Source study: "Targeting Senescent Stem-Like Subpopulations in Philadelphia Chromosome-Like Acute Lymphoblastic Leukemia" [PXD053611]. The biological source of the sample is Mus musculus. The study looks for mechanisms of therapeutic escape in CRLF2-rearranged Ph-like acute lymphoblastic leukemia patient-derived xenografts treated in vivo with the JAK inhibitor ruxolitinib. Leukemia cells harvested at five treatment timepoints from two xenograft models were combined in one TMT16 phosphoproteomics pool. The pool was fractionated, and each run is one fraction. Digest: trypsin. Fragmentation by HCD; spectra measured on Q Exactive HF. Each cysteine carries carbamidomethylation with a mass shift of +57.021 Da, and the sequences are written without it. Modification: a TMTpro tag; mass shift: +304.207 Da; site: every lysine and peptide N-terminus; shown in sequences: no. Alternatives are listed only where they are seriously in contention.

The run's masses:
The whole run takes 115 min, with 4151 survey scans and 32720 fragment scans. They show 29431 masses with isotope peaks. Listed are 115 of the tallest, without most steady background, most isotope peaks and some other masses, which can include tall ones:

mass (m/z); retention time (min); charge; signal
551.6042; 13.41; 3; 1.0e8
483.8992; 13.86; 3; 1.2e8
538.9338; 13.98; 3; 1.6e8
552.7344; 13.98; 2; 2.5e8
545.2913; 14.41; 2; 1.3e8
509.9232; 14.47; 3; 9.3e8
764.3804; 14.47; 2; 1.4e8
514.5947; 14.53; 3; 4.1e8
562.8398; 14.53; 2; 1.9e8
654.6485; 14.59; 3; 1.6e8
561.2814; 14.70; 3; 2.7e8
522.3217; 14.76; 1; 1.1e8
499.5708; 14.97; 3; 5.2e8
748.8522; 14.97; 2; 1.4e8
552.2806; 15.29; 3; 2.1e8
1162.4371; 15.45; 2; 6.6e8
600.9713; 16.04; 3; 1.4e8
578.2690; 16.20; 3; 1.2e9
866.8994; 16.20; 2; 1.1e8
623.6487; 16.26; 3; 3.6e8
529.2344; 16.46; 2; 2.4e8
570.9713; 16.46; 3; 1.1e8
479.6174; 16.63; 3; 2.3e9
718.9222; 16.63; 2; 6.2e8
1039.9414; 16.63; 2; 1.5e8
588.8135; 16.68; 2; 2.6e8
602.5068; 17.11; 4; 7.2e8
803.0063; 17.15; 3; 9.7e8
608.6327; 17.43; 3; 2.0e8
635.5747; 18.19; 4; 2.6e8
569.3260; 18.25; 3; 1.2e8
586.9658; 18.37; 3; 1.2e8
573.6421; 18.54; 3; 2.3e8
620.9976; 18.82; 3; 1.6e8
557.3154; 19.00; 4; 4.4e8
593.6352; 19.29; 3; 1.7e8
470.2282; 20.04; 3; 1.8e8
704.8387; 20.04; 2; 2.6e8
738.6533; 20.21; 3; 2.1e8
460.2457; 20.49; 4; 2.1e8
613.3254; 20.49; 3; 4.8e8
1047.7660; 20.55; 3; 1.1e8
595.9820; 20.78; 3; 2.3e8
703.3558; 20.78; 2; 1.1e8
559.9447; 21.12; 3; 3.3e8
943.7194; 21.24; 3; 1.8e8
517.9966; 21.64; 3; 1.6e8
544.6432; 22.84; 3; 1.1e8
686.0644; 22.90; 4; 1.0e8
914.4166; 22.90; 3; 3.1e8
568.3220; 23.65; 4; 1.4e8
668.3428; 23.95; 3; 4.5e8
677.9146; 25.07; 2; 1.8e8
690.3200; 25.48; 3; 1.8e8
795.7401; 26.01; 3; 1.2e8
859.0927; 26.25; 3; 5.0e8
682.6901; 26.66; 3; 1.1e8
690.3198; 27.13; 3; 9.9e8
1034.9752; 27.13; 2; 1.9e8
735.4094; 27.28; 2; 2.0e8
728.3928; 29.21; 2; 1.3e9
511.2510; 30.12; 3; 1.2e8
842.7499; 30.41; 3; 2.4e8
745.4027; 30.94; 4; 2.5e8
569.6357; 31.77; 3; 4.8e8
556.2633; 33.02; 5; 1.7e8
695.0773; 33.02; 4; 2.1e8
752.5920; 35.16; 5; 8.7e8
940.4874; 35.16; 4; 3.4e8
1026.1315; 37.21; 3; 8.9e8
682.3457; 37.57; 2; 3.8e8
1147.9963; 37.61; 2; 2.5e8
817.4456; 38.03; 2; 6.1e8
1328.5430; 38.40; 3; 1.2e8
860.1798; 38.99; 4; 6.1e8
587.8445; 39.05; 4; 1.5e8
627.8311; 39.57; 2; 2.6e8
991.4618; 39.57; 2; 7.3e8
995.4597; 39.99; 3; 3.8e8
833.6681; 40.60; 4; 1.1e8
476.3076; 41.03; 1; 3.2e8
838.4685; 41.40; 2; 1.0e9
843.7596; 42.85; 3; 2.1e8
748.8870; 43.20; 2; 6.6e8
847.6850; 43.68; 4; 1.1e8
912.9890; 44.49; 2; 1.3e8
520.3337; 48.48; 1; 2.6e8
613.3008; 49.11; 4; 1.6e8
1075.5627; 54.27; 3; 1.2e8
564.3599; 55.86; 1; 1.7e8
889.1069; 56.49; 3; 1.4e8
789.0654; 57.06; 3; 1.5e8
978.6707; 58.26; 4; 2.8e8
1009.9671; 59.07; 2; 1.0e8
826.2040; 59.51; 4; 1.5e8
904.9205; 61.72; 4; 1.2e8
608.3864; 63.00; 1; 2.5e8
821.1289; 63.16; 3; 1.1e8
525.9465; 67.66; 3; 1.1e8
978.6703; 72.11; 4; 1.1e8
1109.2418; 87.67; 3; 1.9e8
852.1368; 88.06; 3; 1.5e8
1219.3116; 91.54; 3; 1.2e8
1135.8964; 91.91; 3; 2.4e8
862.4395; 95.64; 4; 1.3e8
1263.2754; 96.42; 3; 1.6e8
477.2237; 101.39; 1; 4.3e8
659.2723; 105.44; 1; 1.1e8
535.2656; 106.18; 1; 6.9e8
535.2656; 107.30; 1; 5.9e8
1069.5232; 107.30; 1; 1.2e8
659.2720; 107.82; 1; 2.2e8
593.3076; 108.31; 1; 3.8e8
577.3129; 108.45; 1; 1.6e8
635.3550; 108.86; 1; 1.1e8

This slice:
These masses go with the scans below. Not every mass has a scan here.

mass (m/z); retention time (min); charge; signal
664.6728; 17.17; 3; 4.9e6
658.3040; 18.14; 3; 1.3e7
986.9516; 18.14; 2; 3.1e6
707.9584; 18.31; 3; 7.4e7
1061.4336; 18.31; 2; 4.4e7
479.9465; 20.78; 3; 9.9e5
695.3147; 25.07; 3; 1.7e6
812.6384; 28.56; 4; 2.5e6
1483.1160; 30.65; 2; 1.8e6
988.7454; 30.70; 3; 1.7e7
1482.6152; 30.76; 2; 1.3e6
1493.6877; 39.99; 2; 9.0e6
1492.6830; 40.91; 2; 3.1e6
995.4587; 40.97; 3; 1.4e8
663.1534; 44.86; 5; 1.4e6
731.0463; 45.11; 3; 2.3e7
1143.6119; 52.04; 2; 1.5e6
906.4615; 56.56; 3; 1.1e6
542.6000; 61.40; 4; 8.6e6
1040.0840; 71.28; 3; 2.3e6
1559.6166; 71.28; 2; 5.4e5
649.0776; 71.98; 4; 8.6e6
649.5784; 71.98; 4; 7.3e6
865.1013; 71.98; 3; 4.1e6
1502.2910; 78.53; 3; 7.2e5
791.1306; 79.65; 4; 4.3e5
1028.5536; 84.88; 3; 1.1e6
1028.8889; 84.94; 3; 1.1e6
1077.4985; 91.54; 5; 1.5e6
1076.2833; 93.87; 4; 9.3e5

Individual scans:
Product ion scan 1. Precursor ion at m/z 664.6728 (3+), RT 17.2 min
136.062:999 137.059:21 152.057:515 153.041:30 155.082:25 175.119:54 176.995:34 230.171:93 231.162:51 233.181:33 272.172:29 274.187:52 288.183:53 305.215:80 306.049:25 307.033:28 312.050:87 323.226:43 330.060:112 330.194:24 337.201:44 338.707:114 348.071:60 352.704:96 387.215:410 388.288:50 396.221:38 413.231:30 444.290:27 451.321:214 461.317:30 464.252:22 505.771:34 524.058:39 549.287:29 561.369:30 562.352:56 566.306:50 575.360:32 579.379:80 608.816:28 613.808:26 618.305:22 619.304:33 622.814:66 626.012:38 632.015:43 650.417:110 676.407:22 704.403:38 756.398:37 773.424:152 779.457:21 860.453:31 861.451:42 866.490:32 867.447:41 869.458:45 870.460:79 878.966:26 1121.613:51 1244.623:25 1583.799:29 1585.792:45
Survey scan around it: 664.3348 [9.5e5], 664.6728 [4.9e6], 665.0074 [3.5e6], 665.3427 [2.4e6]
Interpretation: RNES(+79.97)PGTSEAQK
Estimated confidence: confident
Fragment annotation: y1 = 451.321, y2 = 579.379, y3 = 650.417, y4 = 779.457, y5 = 866.490, y8 = 1121.613, b1 = 461.317, b1++ = 231.162, b2 = 575.360, b2++ = 288.183, b3 = 704.403, b3++ = 352.704, y2-H2O = 561.369, y2-NH3 = 562.352, b4-H3PO4 = 773.424, b4-H3PO4++ = 387.215, b6-H3PO4++ = 464.252, b9-H3PO4 = 1244.623, b9-H3PO4++ = 622.814, a3 = 676.407, parent-H3PO4+++ = 632.015, tag ion = 305.215

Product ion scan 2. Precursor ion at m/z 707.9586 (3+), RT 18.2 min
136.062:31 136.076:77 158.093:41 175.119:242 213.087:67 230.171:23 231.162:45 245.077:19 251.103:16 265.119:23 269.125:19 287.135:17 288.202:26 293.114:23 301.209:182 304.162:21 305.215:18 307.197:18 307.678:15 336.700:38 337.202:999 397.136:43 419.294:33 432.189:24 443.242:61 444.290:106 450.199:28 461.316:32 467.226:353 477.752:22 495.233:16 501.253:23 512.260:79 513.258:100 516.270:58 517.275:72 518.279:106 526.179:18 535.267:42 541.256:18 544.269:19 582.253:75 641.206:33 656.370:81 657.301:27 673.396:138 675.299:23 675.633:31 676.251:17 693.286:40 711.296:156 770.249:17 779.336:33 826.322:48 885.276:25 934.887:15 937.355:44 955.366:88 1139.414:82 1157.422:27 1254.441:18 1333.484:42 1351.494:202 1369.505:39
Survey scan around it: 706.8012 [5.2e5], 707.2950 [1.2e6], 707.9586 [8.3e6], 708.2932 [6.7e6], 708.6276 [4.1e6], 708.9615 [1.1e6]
Interpretation: RPDPDS(+79.97)DEDEDYER
Estimated confidence: confident
Fragment annotation: y1 = 175.119, y2 = 304.162, y3 = 467.226, y4 = 582.253, y5 = 711.296, y6 = 826.322, y7 = 955.366, b1 = 461.316, b1++ = 231.162, b3 = 673.396, b3++ = 337.202, b5++ = 443.242, y1-NH3 = 158.093, y2-NH3 = 287.135, y3-NH3 = 450.199, y5-H2O = 693.286, y7-H2O = 937.355, y9-H3PO4 = 1139.414, y10-H3PO4 = 1254.441, y11-H3PO4 = 1351.494, y11-H3PO4++ = 676.251, b3-NH3 = 656.370, b6-H3PO4++ = 477.752, b7-H3PO4++ = 535.267, b9-H3PO4++ = 657.301, b11-H3PO4++ = 779.336, parent-H3PO4+++ = 675.299, internal PD = 213.087, internal DE = 245.077, internal YE-CO = 265.119, internal YE = 293.114, Imm-Y = 136.076, tag ion = 305.215, parent-H3PO4+++ M+1 = 675.633

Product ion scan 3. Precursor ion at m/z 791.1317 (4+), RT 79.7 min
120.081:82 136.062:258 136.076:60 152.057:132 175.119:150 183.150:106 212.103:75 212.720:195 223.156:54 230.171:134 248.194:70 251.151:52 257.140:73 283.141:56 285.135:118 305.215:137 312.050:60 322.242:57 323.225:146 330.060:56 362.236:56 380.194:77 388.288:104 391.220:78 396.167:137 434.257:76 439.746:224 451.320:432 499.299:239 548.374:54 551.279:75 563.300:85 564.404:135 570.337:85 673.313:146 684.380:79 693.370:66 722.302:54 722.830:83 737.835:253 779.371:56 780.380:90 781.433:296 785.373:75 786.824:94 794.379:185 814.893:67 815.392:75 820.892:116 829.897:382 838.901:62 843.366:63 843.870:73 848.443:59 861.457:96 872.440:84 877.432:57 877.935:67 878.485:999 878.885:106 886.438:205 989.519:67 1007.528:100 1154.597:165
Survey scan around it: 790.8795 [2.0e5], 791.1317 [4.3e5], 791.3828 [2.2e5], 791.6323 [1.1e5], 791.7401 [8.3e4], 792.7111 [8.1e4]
Interpretation: EEERPSS(+79.97)EDEIALHFEPPNAPLNR with an M+1 precursor
Estimated confidence: possible
Lower-ranked matches: EEERPS(+79.97)SEDEIALHFEPPNAPLNR with an M+1 precursor [possible]
The fragments leave the site open.
Fragment annotation for the leading candidate: y1 = 175.119, y4 = 499.299, y5 = 570.337, y6 = 684.380, y7 = 781.433, y7++ = 391.220, y8 = 878.485, y8++ = 439.746, y9 = 1007.528, y10 = 1154.597, b1 = 434.257, b2 = 563.300, b4 = 848.443, b9++ = 722.302, b10++ = 786.824, b11++ = 843.366, b12++ = 878.885, y8-NH3 = 861.457, y9-H2O = 989.519, b7-H3PO4++ = 551.279, b9-H3PO4++ = 673.313, b10-H3PO4++ = 737.835, b11-H3PO4++ = 794.379, b12-H3PO4++ = 829.897, b13-H3PO4++ = 886.438, internal PN = 212.103, internal LH-CO = 223.156, internal LH = 251.151, internal HF-CO = 257.140, internal PNA = 283.141, internal HF = 285.135, internal PPNA = 380.194, Imm-F = 120.081, tag ion = 305.215, b11++ M+1 = 843.870

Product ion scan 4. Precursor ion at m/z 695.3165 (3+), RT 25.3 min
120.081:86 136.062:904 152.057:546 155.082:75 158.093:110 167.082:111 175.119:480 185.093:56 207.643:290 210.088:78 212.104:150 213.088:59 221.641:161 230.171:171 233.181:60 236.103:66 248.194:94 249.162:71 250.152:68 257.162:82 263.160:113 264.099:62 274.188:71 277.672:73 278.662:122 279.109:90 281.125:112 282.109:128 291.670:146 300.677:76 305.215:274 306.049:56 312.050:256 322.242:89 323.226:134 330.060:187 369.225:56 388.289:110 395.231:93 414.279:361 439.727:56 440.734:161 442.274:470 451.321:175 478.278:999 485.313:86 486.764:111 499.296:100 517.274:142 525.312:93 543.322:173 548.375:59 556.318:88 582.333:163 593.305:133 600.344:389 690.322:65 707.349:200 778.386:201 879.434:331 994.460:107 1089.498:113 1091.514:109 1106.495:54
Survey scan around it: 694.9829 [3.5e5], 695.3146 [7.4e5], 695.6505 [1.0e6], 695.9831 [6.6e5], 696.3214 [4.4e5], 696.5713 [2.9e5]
Interpretation: unidentified

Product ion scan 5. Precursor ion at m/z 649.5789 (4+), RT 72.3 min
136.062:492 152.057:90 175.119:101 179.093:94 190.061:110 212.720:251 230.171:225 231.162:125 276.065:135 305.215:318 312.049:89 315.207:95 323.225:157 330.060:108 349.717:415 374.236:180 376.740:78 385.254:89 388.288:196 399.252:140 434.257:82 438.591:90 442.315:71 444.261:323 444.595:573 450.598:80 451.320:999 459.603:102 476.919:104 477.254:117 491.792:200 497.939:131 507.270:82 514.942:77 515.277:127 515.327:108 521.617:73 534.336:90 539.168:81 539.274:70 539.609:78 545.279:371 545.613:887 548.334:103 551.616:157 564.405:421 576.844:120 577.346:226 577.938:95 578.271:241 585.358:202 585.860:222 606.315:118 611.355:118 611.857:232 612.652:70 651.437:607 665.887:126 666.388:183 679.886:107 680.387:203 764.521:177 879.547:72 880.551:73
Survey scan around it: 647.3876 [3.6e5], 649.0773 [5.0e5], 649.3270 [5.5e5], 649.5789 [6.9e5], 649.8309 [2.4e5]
Interpretation: not identified

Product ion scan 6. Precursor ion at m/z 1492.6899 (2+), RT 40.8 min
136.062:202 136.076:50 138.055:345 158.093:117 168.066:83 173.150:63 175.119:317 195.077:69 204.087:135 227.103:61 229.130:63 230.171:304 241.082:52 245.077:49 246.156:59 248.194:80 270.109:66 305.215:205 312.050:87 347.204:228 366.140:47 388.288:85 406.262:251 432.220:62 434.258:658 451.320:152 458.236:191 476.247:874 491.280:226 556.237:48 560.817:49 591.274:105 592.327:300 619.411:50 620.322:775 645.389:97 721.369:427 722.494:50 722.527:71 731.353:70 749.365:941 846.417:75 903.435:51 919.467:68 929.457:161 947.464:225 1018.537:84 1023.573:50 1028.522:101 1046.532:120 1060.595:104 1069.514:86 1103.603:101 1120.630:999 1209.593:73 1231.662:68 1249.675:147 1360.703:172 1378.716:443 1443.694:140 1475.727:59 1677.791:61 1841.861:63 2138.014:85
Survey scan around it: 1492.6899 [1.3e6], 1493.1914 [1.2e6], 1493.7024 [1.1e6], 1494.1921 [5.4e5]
Interpretation: EGEEPTVYS(+79.97)DDEEPKDETAR
Estimated confidence: confident
Fragment annotation: y1 = 175.119, y2 = 246.156, y3 = 347.204, y4 = 476.247, y5 = 591.274, y6 = 1023.573, y7 = 1120.630, y8 = 1249.675, y9 = 1378.716, b1 = 434.258, b2 = 491.280, b3 = 620.322, b4 = 749.365, b5 = 846.417, b6 = 947.464, b7 = 1046.532, b8 = 1209.593, y1-NH3 = 158.093, y2-NH3 = 229.130, y4-H2O = 458.236, y7-NH3 = 1103.603, y8-H2O = 1231.662, y9-H2O = 1360.703, y10-H2O = 1475.727, y12-H3PO4 = 1677.791, y16-H3PO4 = 2138.014, y16-H3PO4++ = 1069.514, b4-H2O = 731.353, b6-H2O = 929.457, b7-H2O = 1028.522, a1 = 406.262, a3 = 592.327, a4 = 721.369, a6 = 919.467, a7 = 1018.537, parent-H3PO4++ = 1443.694, internal EP = 227.103, internal DE = 245.077, internal PKD = 645.389, Imm-Y = 136.076, tag ion = 305.215

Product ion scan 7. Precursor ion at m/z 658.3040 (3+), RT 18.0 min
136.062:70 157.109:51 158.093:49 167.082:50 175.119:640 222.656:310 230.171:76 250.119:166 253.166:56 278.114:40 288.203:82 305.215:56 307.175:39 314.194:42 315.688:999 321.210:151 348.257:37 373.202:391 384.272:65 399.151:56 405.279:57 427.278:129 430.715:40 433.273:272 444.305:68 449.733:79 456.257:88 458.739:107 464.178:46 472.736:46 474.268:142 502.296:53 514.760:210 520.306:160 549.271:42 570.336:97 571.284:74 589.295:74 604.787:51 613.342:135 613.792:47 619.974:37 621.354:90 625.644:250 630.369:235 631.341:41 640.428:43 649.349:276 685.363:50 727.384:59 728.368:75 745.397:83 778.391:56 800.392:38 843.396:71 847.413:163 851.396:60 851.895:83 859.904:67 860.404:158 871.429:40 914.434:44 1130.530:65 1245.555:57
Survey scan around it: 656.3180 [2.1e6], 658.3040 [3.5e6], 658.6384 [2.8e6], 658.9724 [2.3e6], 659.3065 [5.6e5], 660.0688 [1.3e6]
Interpretation: QSEES(+79.97)PADDGELRR
Estimated confidence: confident
Fragment annotation: y1 = 175.119, y3 = 444.305, y3++ = 222.656, y5 = 630.369, y5++ = 315.688, y6 = 745.397, y6++ = 373.202, y7++ = 430.715, y9++ = 514.760, b1 = 433.273, b2 = 520.306, b3 = 649.349, b4 = 778.391, y1-H2O = 157.109, y1-NH3 = 158.093, y2-NH3 = 314.194, y3-NH3 = 427.278, y5-NH3 = 613.342, y5-NH3++ = 307.175, y6-H2O = 727.384, y6-NH3 = 728.368, y7-NH3 = 843.396, y8-NH3 = 914.434, y10-H3PO4++ = 549.271, y11-H3PO4++ = 613.792, b2-H2O = 502.296, b3-H2O = 631.341, b5-H3PO4 = 847.413, b8-H3PO4 = 1130.530, b9-H3PO4 = 1245.555, a1 = 405.279, a3 = 621.354, parent-H3PO4+++ = 625.644, internal PADD = 399.151, internal GELR = 456.257, tag ion = 305.215

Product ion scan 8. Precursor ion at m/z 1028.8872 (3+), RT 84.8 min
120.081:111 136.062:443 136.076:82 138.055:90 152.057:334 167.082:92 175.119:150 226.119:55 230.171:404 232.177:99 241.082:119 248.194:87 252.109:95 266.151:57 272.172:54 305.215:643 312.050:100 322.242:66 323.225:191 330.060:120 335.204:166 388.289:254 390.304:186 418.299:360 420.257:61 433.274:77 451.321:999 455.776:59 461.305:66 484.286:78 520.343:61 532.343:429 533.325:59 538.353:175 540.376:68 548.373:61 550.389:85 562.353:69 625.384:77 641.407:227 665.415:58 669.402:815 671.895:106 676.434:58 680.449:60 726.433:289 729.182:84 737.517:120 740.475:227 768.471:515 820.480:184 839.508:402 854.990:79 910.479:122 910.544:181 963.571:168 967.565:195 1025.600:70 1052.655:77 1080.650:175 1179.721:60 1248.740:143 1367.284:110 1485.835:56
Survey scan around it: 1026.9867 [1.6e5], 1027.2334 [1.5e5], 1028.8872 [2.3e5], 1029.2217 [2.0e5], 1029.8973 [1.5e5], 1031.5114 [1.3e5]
Interpretation: LNHVAAGLVS(+79.97)PSLKS(+79.97)DTSSK with an M+1 precursor
Estimated confidence: probable
Fragment annotation: y1 = 451.321, y2 = 538.353, y3 = 625.384, y4 = 726.433, b1 = 418.299, b2 = 532.343, b3 = 669.402, b3++ = 335.204, b4 = 768.471, b5 = 839.508, b5++ = 420.257, b6 = 910.544, b6++ = 455.776, b7 = 967.565, b7++ = 484.286, b8 = 1080.650, b9 = 1179.721, y2-H2O = 520.343, y6-H3PO4 = 910.479, y7-H3PO4++ = 671.895, y10-H3PO4++ = 820.480, b10-H3PO4 = 1248.740, a1 = 390.304, a3 = 641.407, a4 = 740.475, a8 = 1052.655, internal NH = 252.109, tag ion = 305.215

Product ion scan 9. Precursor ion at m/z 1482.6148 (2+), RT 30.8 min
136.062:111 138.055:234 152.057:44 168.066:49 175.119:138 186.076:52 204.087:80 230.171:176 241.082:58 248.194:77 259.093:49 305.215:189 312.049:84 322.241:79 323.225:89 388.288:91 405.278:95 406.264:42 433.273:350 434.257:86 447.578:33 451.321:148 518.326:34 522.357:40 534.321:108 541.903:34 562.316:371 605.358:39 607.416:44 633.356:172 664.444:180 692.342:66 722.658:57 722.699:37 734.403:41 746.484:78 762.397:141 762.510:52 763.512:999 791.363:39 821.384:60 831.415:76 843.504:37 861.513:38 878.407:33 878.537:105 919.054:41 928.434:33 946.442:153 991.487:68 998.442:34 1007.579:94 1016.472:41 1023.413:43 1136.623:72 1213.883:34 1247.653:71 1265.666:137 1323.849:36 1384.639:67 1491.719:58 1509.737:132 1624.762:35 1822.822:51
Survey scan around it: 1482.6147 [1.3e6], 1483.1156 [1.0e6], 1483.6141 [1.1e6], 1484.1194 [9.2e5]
Interpretation: QEAES(+79.97)DS(+79.97)EDEDEEEDVGKR
Estimated confidence: confident
Fragment annotation: y1 = 175.119, y2 = 607.416, y3 = 664.444, y4 = 763.512, y5 = 878.537, y6 = 1007.579, y7 = 1136.623, y8 = 1265.666, y10 = 1509.737, y11 = 1624.762, b1 = 433.273, b2 = 562.316, b3 = 633.356, b4 = 762.397, y4-NH3 = 746.484, y5-NH3 = 861.513, y8-H2O = 1247.653, y10-H2O = 1491.719, y13-H3PO4 = 1822.822, b5-H3PO4 = 831.415, b6-H3PO4 = 946.442, a1 = 405.278, a2 = 534.321, a3 = 605.358, a4 = 734.403, internal EE-H2O = 241.082, internal EE = 259.093, tag ion = 305.215

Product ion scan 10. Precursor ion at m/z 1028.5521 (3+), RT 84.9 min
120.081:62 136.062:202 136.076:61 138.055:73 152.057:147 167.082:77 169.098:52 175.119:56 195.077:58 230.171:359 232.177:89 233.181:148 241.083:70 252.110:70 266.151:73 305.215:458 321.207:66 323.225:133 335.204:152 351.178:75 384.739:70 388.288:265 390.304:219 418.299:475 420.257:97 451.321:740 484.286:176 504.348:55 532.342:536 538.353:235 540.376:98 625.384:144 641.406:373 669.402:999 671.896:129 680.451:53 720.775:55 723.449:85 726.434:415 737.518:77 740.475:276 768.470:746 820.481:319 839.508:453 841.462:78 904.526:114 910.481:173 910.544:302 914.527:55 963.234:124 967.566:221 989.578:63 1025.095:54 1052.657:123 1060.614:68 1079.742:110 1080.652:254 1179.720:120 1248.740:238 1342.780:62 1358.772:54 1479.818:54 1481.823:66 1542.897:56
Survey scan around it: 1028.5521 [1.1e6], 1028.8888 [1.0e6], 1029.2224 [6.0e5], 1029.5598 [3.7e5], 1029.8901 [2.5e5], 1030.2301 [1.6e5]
Interpretation: LNHVAAGLVS(+79.97)PSLKS(+79.97)DTSSK
Estimated confidence: confident
Fragment annotation: y1 = 451.321, y2 = 538.353, y3 = 625.384, y4 = 726.434, y5 = 841.462, b1 = 418.299, b2 = 532.342, b3 = 669.402, b3++ = 335.204, b4 = 768.470, b4++ = 384.739, b5 = 839.508, b5++ = 420.257, b6 = 910.544, b7 = 967.566, b7++ = 484.286, b8 = 1080.652, b9 = 1179.720, y6-H3PO4 = 910.481, y7-H3PO4 = 1342.780, y7-H3PO4++ = 671.896, y9-H3PO4 = 1542.897, y10-H3PO4++ = 820.481, b10-H3PO4 = 1248.740, a1 = 390.304, a2 = 504.348, a3 = 641.406, a4 = 740.475, a8 = 1052.657, internal NH = 252.110, internal NHV = 351.178, tag ion = 305.215

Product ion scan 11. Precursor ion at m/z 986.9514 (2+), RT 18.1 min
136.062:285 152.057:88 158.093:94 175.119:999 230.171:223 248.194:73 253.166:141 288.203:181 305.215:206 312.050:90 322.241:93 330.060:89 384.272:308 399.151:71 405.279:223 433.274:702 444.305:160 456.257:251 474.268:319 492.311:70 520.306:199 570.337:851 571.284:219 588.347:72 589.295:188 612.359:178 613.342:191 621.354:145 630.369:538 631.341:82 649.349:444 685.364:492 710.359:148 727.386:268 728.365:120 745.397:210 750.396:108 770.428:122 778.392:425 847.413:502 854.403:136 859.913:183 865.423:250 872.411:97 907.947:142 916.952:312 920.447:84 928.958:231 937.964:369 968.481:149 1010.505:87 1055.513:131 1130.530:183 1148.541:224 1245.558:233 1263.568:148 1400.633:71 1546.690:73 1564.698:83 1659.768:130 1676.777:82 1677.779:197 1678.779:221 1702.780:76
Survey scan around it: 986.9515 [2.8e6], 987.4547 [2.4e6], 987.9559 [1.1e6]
Same neutral mass as scan 7, at another charge and at about the same time. The peaks in common include that scan's b1, b2, b3, b4, y1, y3, y5 and y6.
Interpretation: QSEES(+79.97)PADDGELRR
Estimated confidence: confident
Fragment annotation: y1 = 175.119, y3 = 444.305, y5 = 630.369, y6 = 745.397, b1 = 433.274, b2 = 520.306, b3 = 649.349, b4 = 778.392, y1-NH3 = 158.093, y5-H2O = 612.359, y5-NH3 = 613.342, y6-H2O = 727.386, y6-NH3 = 728.365, y9-H2O = 1010.505, b3-H2O = 631.341, b5-H3PO4 = 847.413, b8-H3PO4 = 1130.530, b9-H3PO4 = 1245.558, a1 = 405.279, a2 = 492.311, a3 = 621.354, a4 = 750.396, parent-H3PO4++ = 937.964, internal PADD = 399.151, internal GELR = 456.257, tag ion = 305.215

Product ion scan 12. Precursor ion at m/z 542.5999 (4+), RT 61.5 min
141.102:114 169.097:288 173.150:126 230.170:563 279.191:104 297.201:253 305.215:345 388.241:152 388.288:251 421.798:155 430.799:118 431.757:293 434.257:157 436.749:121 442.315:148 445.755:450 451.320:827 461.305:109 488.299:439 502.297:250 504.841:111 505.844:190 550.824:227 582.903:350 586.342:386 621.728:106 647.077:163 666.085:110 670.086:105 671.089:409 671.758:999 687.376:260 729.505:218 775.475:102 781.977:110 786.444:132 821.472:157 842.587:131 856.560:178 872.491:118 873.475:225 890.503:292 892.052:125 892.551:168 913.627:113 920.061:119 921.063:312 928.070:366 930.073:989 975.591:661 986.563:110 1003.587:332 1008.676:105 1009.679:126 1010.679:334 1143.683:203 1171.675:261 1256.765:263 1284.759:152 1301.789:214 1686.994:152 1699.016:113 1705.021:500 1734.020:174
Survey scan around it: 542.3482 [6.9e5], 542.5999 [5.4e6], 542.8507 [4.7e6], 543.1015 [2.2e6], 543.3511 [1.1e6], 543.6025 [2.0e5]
Interpretation: ERGGVSLPALKK
Estimated confidence: confident
Fragment annotation: y1 = 451.320, y2++ = 442.315, y5++ = 582.903, b1 = 434.257, b6 = 890.503, b6++ = 445.755, b7 = 1003.587, b7++ = 502.297, b8++ = 550.824, b9 = 1171.675, b9++ = 586.342, b10 = 1284.759, b4-NH3 = 687.376, b5-NH3 = 786.444, b6-H2O = 872.491, b6-NH3 = 873.475, b6-H2O++ = 436.749, b7-NH3 = 986.563, a7 = 975.591, a9 = 1143.683, a10 = 1256.765, tag ion = 305.215

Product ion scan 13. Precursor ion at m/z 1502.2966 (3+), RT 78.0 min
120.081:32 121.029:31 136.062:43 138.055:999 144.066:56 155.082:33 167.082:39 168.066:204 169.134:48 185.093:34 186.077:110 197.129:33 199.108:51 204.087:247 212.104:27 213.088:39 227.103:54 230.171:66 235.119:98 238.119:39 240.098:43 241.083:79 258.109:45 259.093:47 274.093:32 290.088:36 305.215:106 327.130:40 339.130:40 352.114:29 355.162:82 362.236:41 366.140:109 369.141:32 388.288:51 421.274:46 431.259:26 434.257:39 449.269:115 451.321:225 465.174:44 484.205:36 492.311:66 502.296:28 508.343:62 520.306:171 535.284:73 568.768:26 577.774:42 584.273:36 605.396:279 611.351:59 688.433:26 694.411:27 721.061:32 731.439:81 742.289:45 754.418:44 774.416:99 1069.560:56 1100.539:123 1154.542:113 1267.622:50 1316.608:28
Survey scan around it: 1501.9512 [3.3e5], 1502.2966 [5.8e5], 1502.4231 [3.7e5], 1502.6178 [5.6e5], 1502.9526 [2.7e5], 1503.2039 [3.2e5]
Interpretation: GSAPHS(+79.97)ESDIPEQEEEILGS(+79.97)DDDEQEDPNDYCK with an M+2 precursor
Estimated confidence: possible
Lower-ranked matches: GSAPHSES(+79.97)DIPEQEEEILGS(+79.97)DDDEQEDPNDYCK with an M+2 precursor [possible]
The fragments leave the site open.
Fragment annotation for the leading candidate: y1 = 451.321, y2 = 611.351, y3 = 774.416, y6 = 1100.539, b1 = 362.236, b2 = 449.269, b3 = 520.306, b5 = 754.418, b2-H2O = 431.259, b3-H2O = 502.296, b9-H3PO4 = 1154.542, b9-H3PO4++ = 577.774, b10-H3PO4 = 1267.622, a2 = 421.274, a3 = 492.311, internal DPN = 327.130, internal PEQ = 355.162, internal PEQE = 484.205, internal PEQEEE = 742.289, tag ion = 305.215

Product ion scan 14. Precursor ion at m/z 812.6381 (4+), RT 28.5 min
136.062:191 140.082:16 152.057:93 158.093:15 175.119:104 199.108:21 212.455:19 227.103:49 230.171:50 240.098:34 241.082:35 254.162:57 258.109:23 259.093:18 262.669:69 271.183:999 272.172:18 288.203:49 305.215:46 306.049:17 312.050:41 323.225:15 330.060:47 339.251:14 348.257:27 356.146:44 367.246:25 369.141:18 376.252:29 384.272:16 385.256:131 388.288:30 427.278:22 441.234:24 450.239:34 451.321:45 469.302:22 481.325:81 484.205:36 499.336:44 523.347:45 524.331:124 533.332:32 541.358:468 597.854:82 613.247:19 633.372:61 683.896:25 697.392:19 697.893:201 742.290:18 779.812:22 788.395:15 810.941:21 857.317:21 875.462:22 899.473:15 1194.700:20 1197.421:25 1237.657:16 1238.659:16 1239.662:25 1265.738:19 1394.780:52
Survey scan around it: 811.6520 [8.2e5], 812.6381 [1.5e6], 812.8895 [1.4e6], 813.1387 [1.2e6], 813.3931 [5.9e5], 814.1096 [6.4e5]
Interpretation: AKEQEAEPEEQEEDS(+79.97)SSDPRLR
Estimated confidence: possible
Lower-ranked matches: AKEQEAEPEEQEEDSS(+79.97)SDPRLR [possible]; AKEQEAEPEEQEEDSSS(+79.97)DPRLR [unlikely]
The fragments leave the site open.
Fragment annotation for the leading candidate: y1 = 175.119, y2 = 288.203, y4 = 541.358, y4++ = 271.183, b1 = 376.252, b3++ = 469.302, b4++ = 533.332, b5 = 1194.700, b5++ = 597.854, b6 = 1265.738, b6++ = 633.372, b7 = 1394.780, b7++ = 697.893, b9++ = 810.941, b10++ = 875.462, y1-NH3 = 158.093, y3-NH3 = 427.278, y4-H2O = 523.347, y4-NH3 = 524.331, y4-NH3++ = 262.669, y8-H3PO4 = 899.473, y8-H3PO4++ = 450.239, a1 = 348.257, internal EP-CO = 199.108, internal EP = 227.103, internal EQ-H2O = 240.098, internal EE-H2O = 241.082, internal PR = 254.162, internal EQ = 258.109, internal EE = 259.093, internal EPE = 356.146, internal PRL = 367.246, internal PEEQ = 484.205, internal PEEQE = 613.247, internal PEEQEE = 742.290, tag ion = 305.215

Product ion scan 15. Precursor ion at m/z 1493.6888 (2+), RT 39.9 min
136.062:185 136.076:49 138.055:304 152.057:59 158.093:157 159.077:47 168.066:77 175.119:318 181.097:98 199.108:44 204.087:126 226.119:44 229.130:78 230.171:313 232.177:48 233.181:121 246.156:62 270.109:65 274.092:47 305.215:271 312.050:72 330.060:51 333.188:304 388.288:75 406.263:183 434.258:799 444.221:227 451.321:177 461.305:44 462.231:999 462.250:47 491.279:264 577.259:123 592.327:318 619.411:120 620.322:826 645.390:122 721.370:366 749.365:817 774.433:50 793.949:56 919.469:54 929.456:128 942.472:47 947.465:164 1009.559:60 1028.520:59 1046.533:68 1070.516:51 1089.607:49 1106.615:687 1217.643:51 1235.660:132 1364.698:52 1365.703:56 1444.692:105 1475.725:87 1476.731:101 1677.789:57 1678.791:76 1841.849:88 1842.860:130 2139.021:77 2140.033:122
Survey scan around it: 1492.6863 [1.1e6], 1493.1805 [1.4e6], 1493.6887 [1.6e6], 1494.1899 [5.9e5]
Interpretation: EGEEPTVYSDDEEPKDET(+79.97)AR with an M+2 precursor
Estimated confidence: likely
Lower-ranked matches: EGEEPTVYS(+79.97)DDEEPKDETAR with an M+2 precursor [unlikely]
The fragments leave the site open.
Fragment annotation for the leading candidate: y1 = 175.119, y2 = 246.156, b1 = 434.258, b2 = 491.279, b3 = 620.322, b4 = 749.365, b6 = 947.465, b7 = 1046.533, y1-NH3 = 158.093, y2-NH3 = 229.130, y10-H3PO4 = 1475.725, y12-H3PO4 = 1677.789, b6-H2O = 929.456, b7-H2O = 1028.520, a1 = 406.263, a3 = 592.327, a4 = 721.370, a6 = 919.469, internal PT-H2O = 181.097, internal PT = 199.108, internal PKD = 645.390, internal EPKD = 774.433, Imm-Y = 136.076, tag ion = 305.215, y10-H3PO4 M+1 = 1476.731, y12-H3PO4 M+1 = 1678.791

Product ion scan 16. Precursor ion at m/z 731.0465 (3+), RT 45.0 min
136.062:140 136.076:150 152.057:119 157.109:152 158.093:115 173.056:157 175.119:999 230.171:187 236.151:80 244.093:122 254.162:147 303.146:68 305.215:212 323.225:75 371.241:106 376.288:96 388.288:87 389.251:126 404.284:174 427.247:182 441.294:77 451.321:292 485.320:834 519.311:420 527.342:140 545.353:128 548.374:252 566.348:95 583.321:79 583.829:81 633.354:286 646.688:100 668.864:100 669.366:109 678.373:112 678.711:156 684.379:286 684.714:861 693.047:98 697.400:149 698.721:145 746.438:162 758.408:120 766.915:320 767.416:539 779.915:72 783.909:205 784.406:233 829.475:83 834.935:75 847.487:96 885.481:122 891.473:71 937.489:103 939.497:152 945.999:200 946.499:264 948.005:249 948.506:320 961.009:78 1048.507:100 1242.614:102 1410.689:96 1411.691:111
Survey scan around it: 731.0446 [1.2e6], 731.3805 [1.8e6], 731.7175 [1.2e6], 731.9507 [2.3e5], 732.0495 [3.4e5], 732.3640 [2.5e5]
Interpretation: VDNLTYRTSPDT(+79.97)LRR
Estimated confidence: possible
Lower-ranked matches: VDNLTYRTS(+79.97)PDTLRR [unlikely]; VDNLTYRT(+79.97)SPDTLRR [unlikely]
The fragments leave the site open.
Fragment annotation for the leading candidate: y1 = 175.119, b1 = 404.284, b2 = 519.311, b3 = 633.354, b4 = 746.438, b5 = 847.487, b7++ = 583.829, b11++ = 783.909, y1-H2O = 157.109, y1-NH3 = 158.093, y4-H3PO4 = 527.342, b5-H2O = 829.475, b9-H2O++ = 668.864, a1 = 376.288, Imm-Y = 136.076, tag ion = 305.215, b9-H2O++ M+1 = 669.366, b11++ M+1 = 784.406

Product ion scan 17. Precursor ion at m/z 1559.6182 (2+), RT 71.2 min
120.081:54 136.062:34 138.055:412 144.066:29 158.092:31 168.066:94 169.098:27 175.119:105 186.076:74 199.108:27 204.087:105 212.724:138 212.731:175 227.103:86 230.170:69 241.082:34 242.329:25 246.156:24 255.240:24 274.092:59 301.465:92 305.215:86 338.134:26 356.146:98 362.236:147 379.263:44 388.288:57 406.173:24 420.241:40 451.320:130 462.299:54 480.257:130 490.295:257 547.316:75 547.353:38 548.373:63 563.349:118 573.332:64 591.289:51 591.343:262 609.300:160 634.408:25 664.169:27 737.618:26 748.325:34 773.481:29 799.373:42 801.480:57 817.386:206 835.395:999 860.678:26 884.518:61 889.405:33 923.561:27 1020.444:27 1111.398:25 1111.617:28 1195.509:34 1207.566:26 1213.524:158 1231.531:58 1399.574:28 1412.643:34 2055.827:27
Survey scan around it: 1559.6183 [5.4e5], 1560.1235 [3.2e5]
Interpretation: GQTPLT(+79.97)EGS(+79.97)EDLDGHS(+79.97)DPEESFAR
Estimated confidence: probable
Fragment annotation: y1 = 175.119, y2 = 246.156, y4 = 480.257, y5 = 609.300, y7 = 835.395, b1 = 362.236, b2 = 490.295, b3 = 591.343, b5 = 801.480, y1-NH3 = 158.092, y5-H2O = 591.289, y7-H2O = 817.386, y11-H3PO4 = 1213.524, b3-H2O = 573.332, b6-H3PO4 = 884.518, a2 = 462.299, a3 = 563.349, a5 = 773.481, internal TP = 199.108, internal PE = 227.103, internal PEE-H2O = 338.134, internal PEE = 356.146, Imm-F = 120.081, tag ion = 305.215

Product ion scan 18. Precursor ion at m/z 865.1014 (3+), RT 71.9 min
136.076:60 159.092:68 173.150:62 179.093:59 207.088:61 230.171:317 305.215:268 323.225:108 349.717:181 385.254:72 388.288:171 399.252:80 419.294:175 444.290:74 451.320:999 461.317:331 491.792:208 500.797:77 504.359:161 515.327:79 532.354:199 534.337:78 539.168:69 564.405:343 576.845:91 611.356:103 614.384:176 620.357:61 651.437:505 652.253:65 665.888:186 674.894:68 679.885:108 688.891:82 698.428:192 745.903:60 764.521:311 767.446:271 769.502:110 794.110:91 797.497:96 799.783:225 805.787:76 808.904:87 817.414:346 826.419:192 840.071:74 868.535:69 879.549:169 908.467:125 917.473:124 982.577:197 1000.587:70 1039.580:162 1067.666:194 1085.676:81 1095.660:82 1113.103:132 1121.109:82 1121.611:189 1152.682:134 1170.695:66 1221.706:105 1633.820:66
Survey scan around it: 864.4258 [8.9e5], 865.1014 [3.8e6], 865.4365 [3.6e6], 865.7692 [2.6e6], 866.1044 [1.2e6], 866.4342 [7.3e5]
Interpretation: RAPS(+79.97)VANIGS(+79.97)HCDLSLK
Estimated confidence: confident
Fragment annotation: y1 = 451.320, y2 = 564.405, y3 = 651.437, y4 = 764.521, y5 = 879.549, y6 = 1039.580, b1 = 461.317, b2 = 532.354, b2-NH3 = 515.327, b4-H3PO4 = 698.428, b4-H3PO4++ = 349.717, b5-H3PO4 = 797.497, b5-H3PO4++ = 399.252, b6-H3PO4 = 868.535, b7-H3PO4 = 982.577, b7-H3PO4++ = 491.792, b8-H3PO4 = 1095.660, b9-H3PO4 = 1152.682, b9-H3PO4++ = 576.845, a2 = 504.359, tag ion = 305.215

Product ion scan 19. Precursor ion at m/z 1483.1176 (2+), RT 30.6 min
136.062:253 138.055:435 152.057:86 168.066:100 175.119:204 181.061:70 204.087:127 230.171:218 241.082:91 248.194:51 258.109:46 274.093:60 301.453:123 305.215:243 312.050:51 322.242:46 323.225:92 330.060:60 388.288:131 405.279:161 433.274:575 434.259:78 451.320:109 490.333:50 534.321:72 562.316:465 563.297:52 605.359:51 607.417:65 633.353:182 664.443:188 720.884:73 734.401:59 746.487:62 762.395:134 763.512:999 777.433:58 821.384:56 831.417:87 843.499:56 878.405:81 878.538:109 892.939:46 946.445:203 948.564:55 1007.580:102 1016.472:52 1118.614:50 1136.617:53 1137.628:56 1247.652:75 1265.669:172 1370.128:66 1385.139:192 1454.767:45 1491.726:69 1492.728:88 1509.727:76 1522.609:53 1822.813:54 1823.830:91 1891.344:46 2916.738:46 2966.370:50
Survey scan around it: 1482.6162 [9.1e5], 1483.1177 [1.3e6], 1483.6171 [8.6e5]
Interpretation: QEAES(+79.97)DS(+79.97)EDEDEEEDVGKR with an M+1 precursor
Estimated confidence: confident
Fragment annotation: y1 = 175.119, y2 = 607.417, y3 = 664.443, y4 = 763.512, y5 = 878.538, y6 = 1007.580, y7 = 1136.617, y8 = 1265.669, y10 = 1509.727, b1 = 433.274, b2 = 562.316, b3 = 633.353, b4 = 762.395, y4-NH3 = 746.487, y7-H2O = 1118.614, y8-H2O = 1247.652, y10-H2O = 1491.726, y13-H3PO4 = 1822.813, b5-H3PO4 = 831.417, b6-H3PO4 = 946.445, a1 = 405.279, a2 = 534.321, a3 = 605.359, a4 = 734.401, internal GK = 490.333, tag ion = 305.215, y7 M+1 = 1137.628, y10-H2O M+1 = 1492.728, y13-H3PO4 M+1 = 1823.830

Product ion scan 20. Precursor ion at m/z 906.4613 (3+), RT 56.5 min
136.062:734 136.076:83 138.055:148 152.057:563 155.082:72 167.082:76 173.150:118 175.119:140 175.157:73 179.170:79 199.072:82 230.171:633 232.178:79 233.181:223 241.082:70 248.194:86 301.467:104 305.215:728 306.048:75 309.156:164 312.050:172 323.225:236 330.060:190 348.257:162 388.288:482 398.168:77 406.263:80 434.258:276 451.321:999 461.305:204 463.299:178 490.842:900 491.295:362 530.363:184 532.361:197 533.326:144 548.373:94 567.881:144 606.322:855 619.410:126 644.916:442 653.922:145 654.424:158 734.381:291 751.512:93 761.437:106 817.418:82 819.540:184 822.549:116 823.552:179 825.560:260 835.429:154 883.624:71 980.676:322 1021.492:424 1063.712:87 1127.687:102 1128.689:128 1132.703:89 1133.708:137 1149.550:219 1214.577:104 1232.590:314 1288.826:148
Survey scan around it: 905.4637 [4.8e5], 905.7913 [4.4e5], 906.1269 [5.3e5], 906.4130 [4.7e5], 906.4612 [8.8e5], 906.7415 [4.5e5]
Interpretation: WDQTADQT(+79.97)PGAT(+79.97)PKK with an M+1 precursor
Estimated confidence: confident
Fragment annotation: y1 = 451.321, y2 = 883.624, y3 = 980.676, y3++ = 490.842, b1 = 491.295, b2 = 606.322, b3 = 734.381, b4 = 835.429, b6 = 1021.492, b7 = 1149.550, y4-H3PO4 = 1063.712, y4-H3PO4++ = 532.361, y5-H3PO4++ = 567.881, y7-H3PO4 = 1288.826, y7-H3PO4++ = 644.916, b4-H2O = 817.418, b8-H3PO4 = 1232.590, a1 = 463.299, internal PG = 155.082, internal PK = 530.363, tag ion = 305.215

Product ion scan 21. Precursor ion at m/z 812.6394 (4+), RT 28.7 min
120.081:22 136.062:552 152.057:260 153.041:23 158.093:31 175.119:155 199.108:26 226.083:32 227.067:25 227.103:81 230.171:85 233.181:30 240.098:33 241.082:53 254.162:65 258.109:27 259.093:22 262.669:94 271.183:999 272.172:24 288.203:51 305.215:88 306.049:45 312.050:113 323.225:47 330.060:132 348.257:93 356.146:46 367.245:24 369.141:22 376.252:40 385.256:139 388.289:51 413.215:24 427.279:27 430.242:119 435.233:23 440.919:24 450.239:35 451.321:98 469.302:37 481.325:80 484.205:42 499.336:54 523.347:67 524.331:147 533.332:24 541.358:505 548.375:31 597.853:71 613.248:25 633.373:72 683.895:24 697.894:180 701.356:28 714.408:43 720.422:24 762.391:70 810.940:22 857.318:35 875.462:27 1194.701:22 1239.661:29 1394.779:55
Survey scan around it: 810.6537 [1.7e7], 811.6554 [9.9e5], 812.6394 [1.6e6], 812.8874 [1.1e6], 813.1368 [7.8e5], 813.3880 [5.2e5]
Interpretation: AKEQEAEPEEQEEDS(+79.97)SSDPRLR
Estimated confidence: possible
Lower-ranked matches: AKEQEAEPEEQEEDSS(+79.97)SDPRLR [unlikely]; AKEQEAEPEEQEEDSSS(+79.97)DPRLR [unlikely]
The fragments leave the site open.
Fragment annotation for the leading candidate: y1 = 175.119, y2 = 288.203, y4 = 541.358, y4++ = 271.183, b1 = 376.252, b3++ = 469.302, b4++ = 533.332, b5 = 1194.701, b5++ = 597.853, b6++ = 633.373, b7 = 1394.779, b7++ = 697.894, b9++ = 810.940, b10++ = 875.462, y1-NH3 = 158.093, y3-NH3 = 427.279, y4-H2O = 523.347, y4-NH3 = 524.331, y4-NH3++ = 262.669, y8-H3PO4++ = 450.239, a1 = 348.257, internal EP-CO = 199.108, internal EP = 227.103, internal EQ-H2O = 240.098, internal EE-H2O = 241.082, internal PR = 254.162, internal EQ = 258.109, internal EE = 259.093, internal EPE = 356.146, internal PRL = 367.245, internal PEEQ = 484.205, internal PEEQE = 613.248, tag ion = 305.215

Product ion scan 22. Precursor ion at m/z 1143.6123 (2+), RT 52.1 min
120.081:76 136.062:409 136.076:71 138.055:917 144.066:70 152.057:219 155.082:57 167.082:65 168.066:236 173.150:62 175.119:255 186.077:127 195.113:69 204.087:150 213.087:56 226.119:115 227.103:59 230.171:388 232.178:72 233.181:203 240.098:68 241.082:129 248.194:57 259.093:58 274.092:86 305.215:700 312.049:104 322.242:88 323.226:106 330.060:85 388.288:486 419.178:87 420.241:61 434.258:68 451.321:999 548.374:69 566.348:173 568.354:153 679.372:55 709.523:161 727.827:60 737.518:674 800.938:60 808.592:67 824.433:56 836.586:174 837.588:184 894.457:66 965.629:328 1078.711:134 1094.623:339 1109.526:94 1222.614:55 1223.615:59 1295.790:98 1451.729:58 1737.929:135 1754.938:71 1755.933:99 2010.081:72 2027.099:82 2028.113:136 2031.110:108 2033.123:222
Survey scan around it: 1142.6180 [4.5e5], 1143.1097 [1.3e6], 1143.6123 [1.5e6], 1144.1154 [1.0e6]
Interpretation: KVELSES(+79.97)EEDK with an M+1 precursor
Estimated confidence: possible
Lower-ranked matches: KVELS(+79.97)ESEEDK with an M+1 precursor [unlikely]
The fragments leave the site open.
Fragment annotation for the leading candidate: y1 = 451.321, y2 = 566.348, y4 = 824.433, b1 = 737.518, b2 = 836.586, b3 = 965.629, b4 = 1078.711, y7-H3PO4 = 1109.526, y8-H3PO4 = 1222.614, a1 = 709.523, a2 = 808.592, tag ion = 305.215, b2 M+1 = 837.588, y8-H3PO4 M+1 = 1223.615

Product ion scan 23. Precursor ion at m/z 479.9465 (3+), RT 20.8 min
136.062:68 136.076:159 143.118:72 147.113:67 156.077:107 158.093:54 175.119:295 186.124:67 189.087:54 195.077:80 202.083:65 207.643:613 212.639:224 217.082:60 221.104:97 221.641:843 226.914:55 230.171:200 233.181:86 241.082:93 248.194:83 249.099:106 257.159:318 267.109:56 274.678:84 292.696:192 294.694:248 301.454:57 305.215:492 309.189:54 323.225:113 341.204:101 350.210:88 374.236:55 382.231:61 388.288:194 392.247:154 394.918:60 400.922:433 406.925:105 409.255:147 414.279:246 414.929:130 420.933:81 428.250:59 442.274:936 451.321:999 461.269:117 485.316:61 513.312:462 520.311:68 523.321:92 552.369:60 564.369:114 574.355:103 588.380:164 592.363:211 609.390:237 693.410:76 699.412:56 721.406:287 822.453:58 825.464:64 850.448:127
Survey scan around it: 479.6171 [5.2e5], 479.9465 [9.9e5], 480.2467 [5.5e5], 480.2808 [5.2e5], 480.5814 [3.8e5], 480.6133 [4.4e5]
Interpretation: SSLEEHK
Estimated confidence: confident
Fragment annotation: y1 = 451.321, y2 = 588.380, y2++ = 294.694, b1 = 392.247, b3 = 592.363, b4 = 721.406, b5 = 850.448, y3-H2O = 699.412, y3-H2O++ = 350.210, b2-H2O = 461.269, b3-H2O = 574.355, a3 = 564.369, a4 = 693.410, a5 = 822.453, tag ion = 305.215

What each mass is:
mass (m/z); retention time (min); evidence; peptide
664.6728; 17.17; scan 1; RNES(+79.97)PGTSEAQK
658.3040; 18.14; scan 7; QSEES(+79.97)PADDGELRR
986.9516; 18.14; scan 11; QSEES(+79.97)PADDGELRR
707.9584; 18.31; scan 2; RPDPDS(+79.97)DEDEDYER
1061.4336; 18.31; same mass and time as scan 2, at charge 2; RPDPDS(+79.97)DEDEDYER
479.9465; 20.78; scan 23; SSLEEHK
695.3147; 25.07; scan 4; no label
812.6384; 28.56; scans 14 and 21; AKEQEAEPEEQEEDS(+79.97)SSDPRLR (site uncertain)
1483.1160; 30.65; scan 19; QEAES(+79.97)DS(+79.97)EDEDEEEDVGKR with an M+1 precursor
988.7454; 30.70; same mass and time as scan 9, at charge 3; QEAES(+79.97)DS(+79.97)EDEDEEEDVGKR
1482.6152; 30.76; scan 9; QEAES(+79.97)DS(+79.97)EDEDEEEDVGKR
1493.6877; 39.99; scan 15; EGEEPTVYSDDEEPKDET(+79.97)AR with an M+2 precursor (site uncertain)
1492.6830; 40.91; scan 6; EGEEPTVYS(+79.97)DDEEPKDETAR
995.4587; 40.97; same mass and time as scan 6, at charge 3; EGEEPTVYS(+79.97)DDEEPKDETAR
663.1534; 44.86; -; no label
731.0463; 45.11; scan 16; VDNLTYRTSPDT(+79.97)LRR (site uncertain)
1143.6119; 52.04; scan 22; KVELSES(+79.97)EEDK with an M+1 precursor (site uncertain)
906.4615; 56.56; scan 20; WDQTADQT(+79.97)PGAT(+79.97)PKK with an M+1 precursor
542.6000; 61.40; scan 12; ERGGVSLPALKK
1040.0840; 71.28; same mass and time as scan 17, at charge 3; GQTPLT(+79.97)EGS(+79.97)EDLDGHS(+79.97)DPEESFAR
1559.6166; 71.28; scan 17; GQTPLT(+79.97)EGS(+79.97)EDLDGHS(+79.97)DPEESFAR
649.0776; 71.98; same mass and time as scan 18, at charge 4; RAPS(+79.97)VANIGS(+79.97)HCDLSLK
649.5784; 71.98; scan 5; no label
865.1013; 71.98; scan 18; RAPS(+79.97)VANIGS(+79.97)HCDLSLK
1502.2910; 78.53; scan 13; GSAPHS(+79.97)ESDIPEQEEEILGS(+79.97)DDDEQEDPNDYCK with an M+2 precursor (site uncertain)
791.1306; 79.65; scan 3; EEERPSS(+79.97)EDEIALHFEPPNAPLNR with an M+1 precursor (site uncertain)
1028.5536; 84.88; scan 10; LNHVAAGLVS(+79.97)PSLKS(+79.97)DTSSK
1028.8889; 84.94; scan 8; LNHVAAGLVS(+79.97)PSLKS(+79.97)DTSSK with an M+1 precursor
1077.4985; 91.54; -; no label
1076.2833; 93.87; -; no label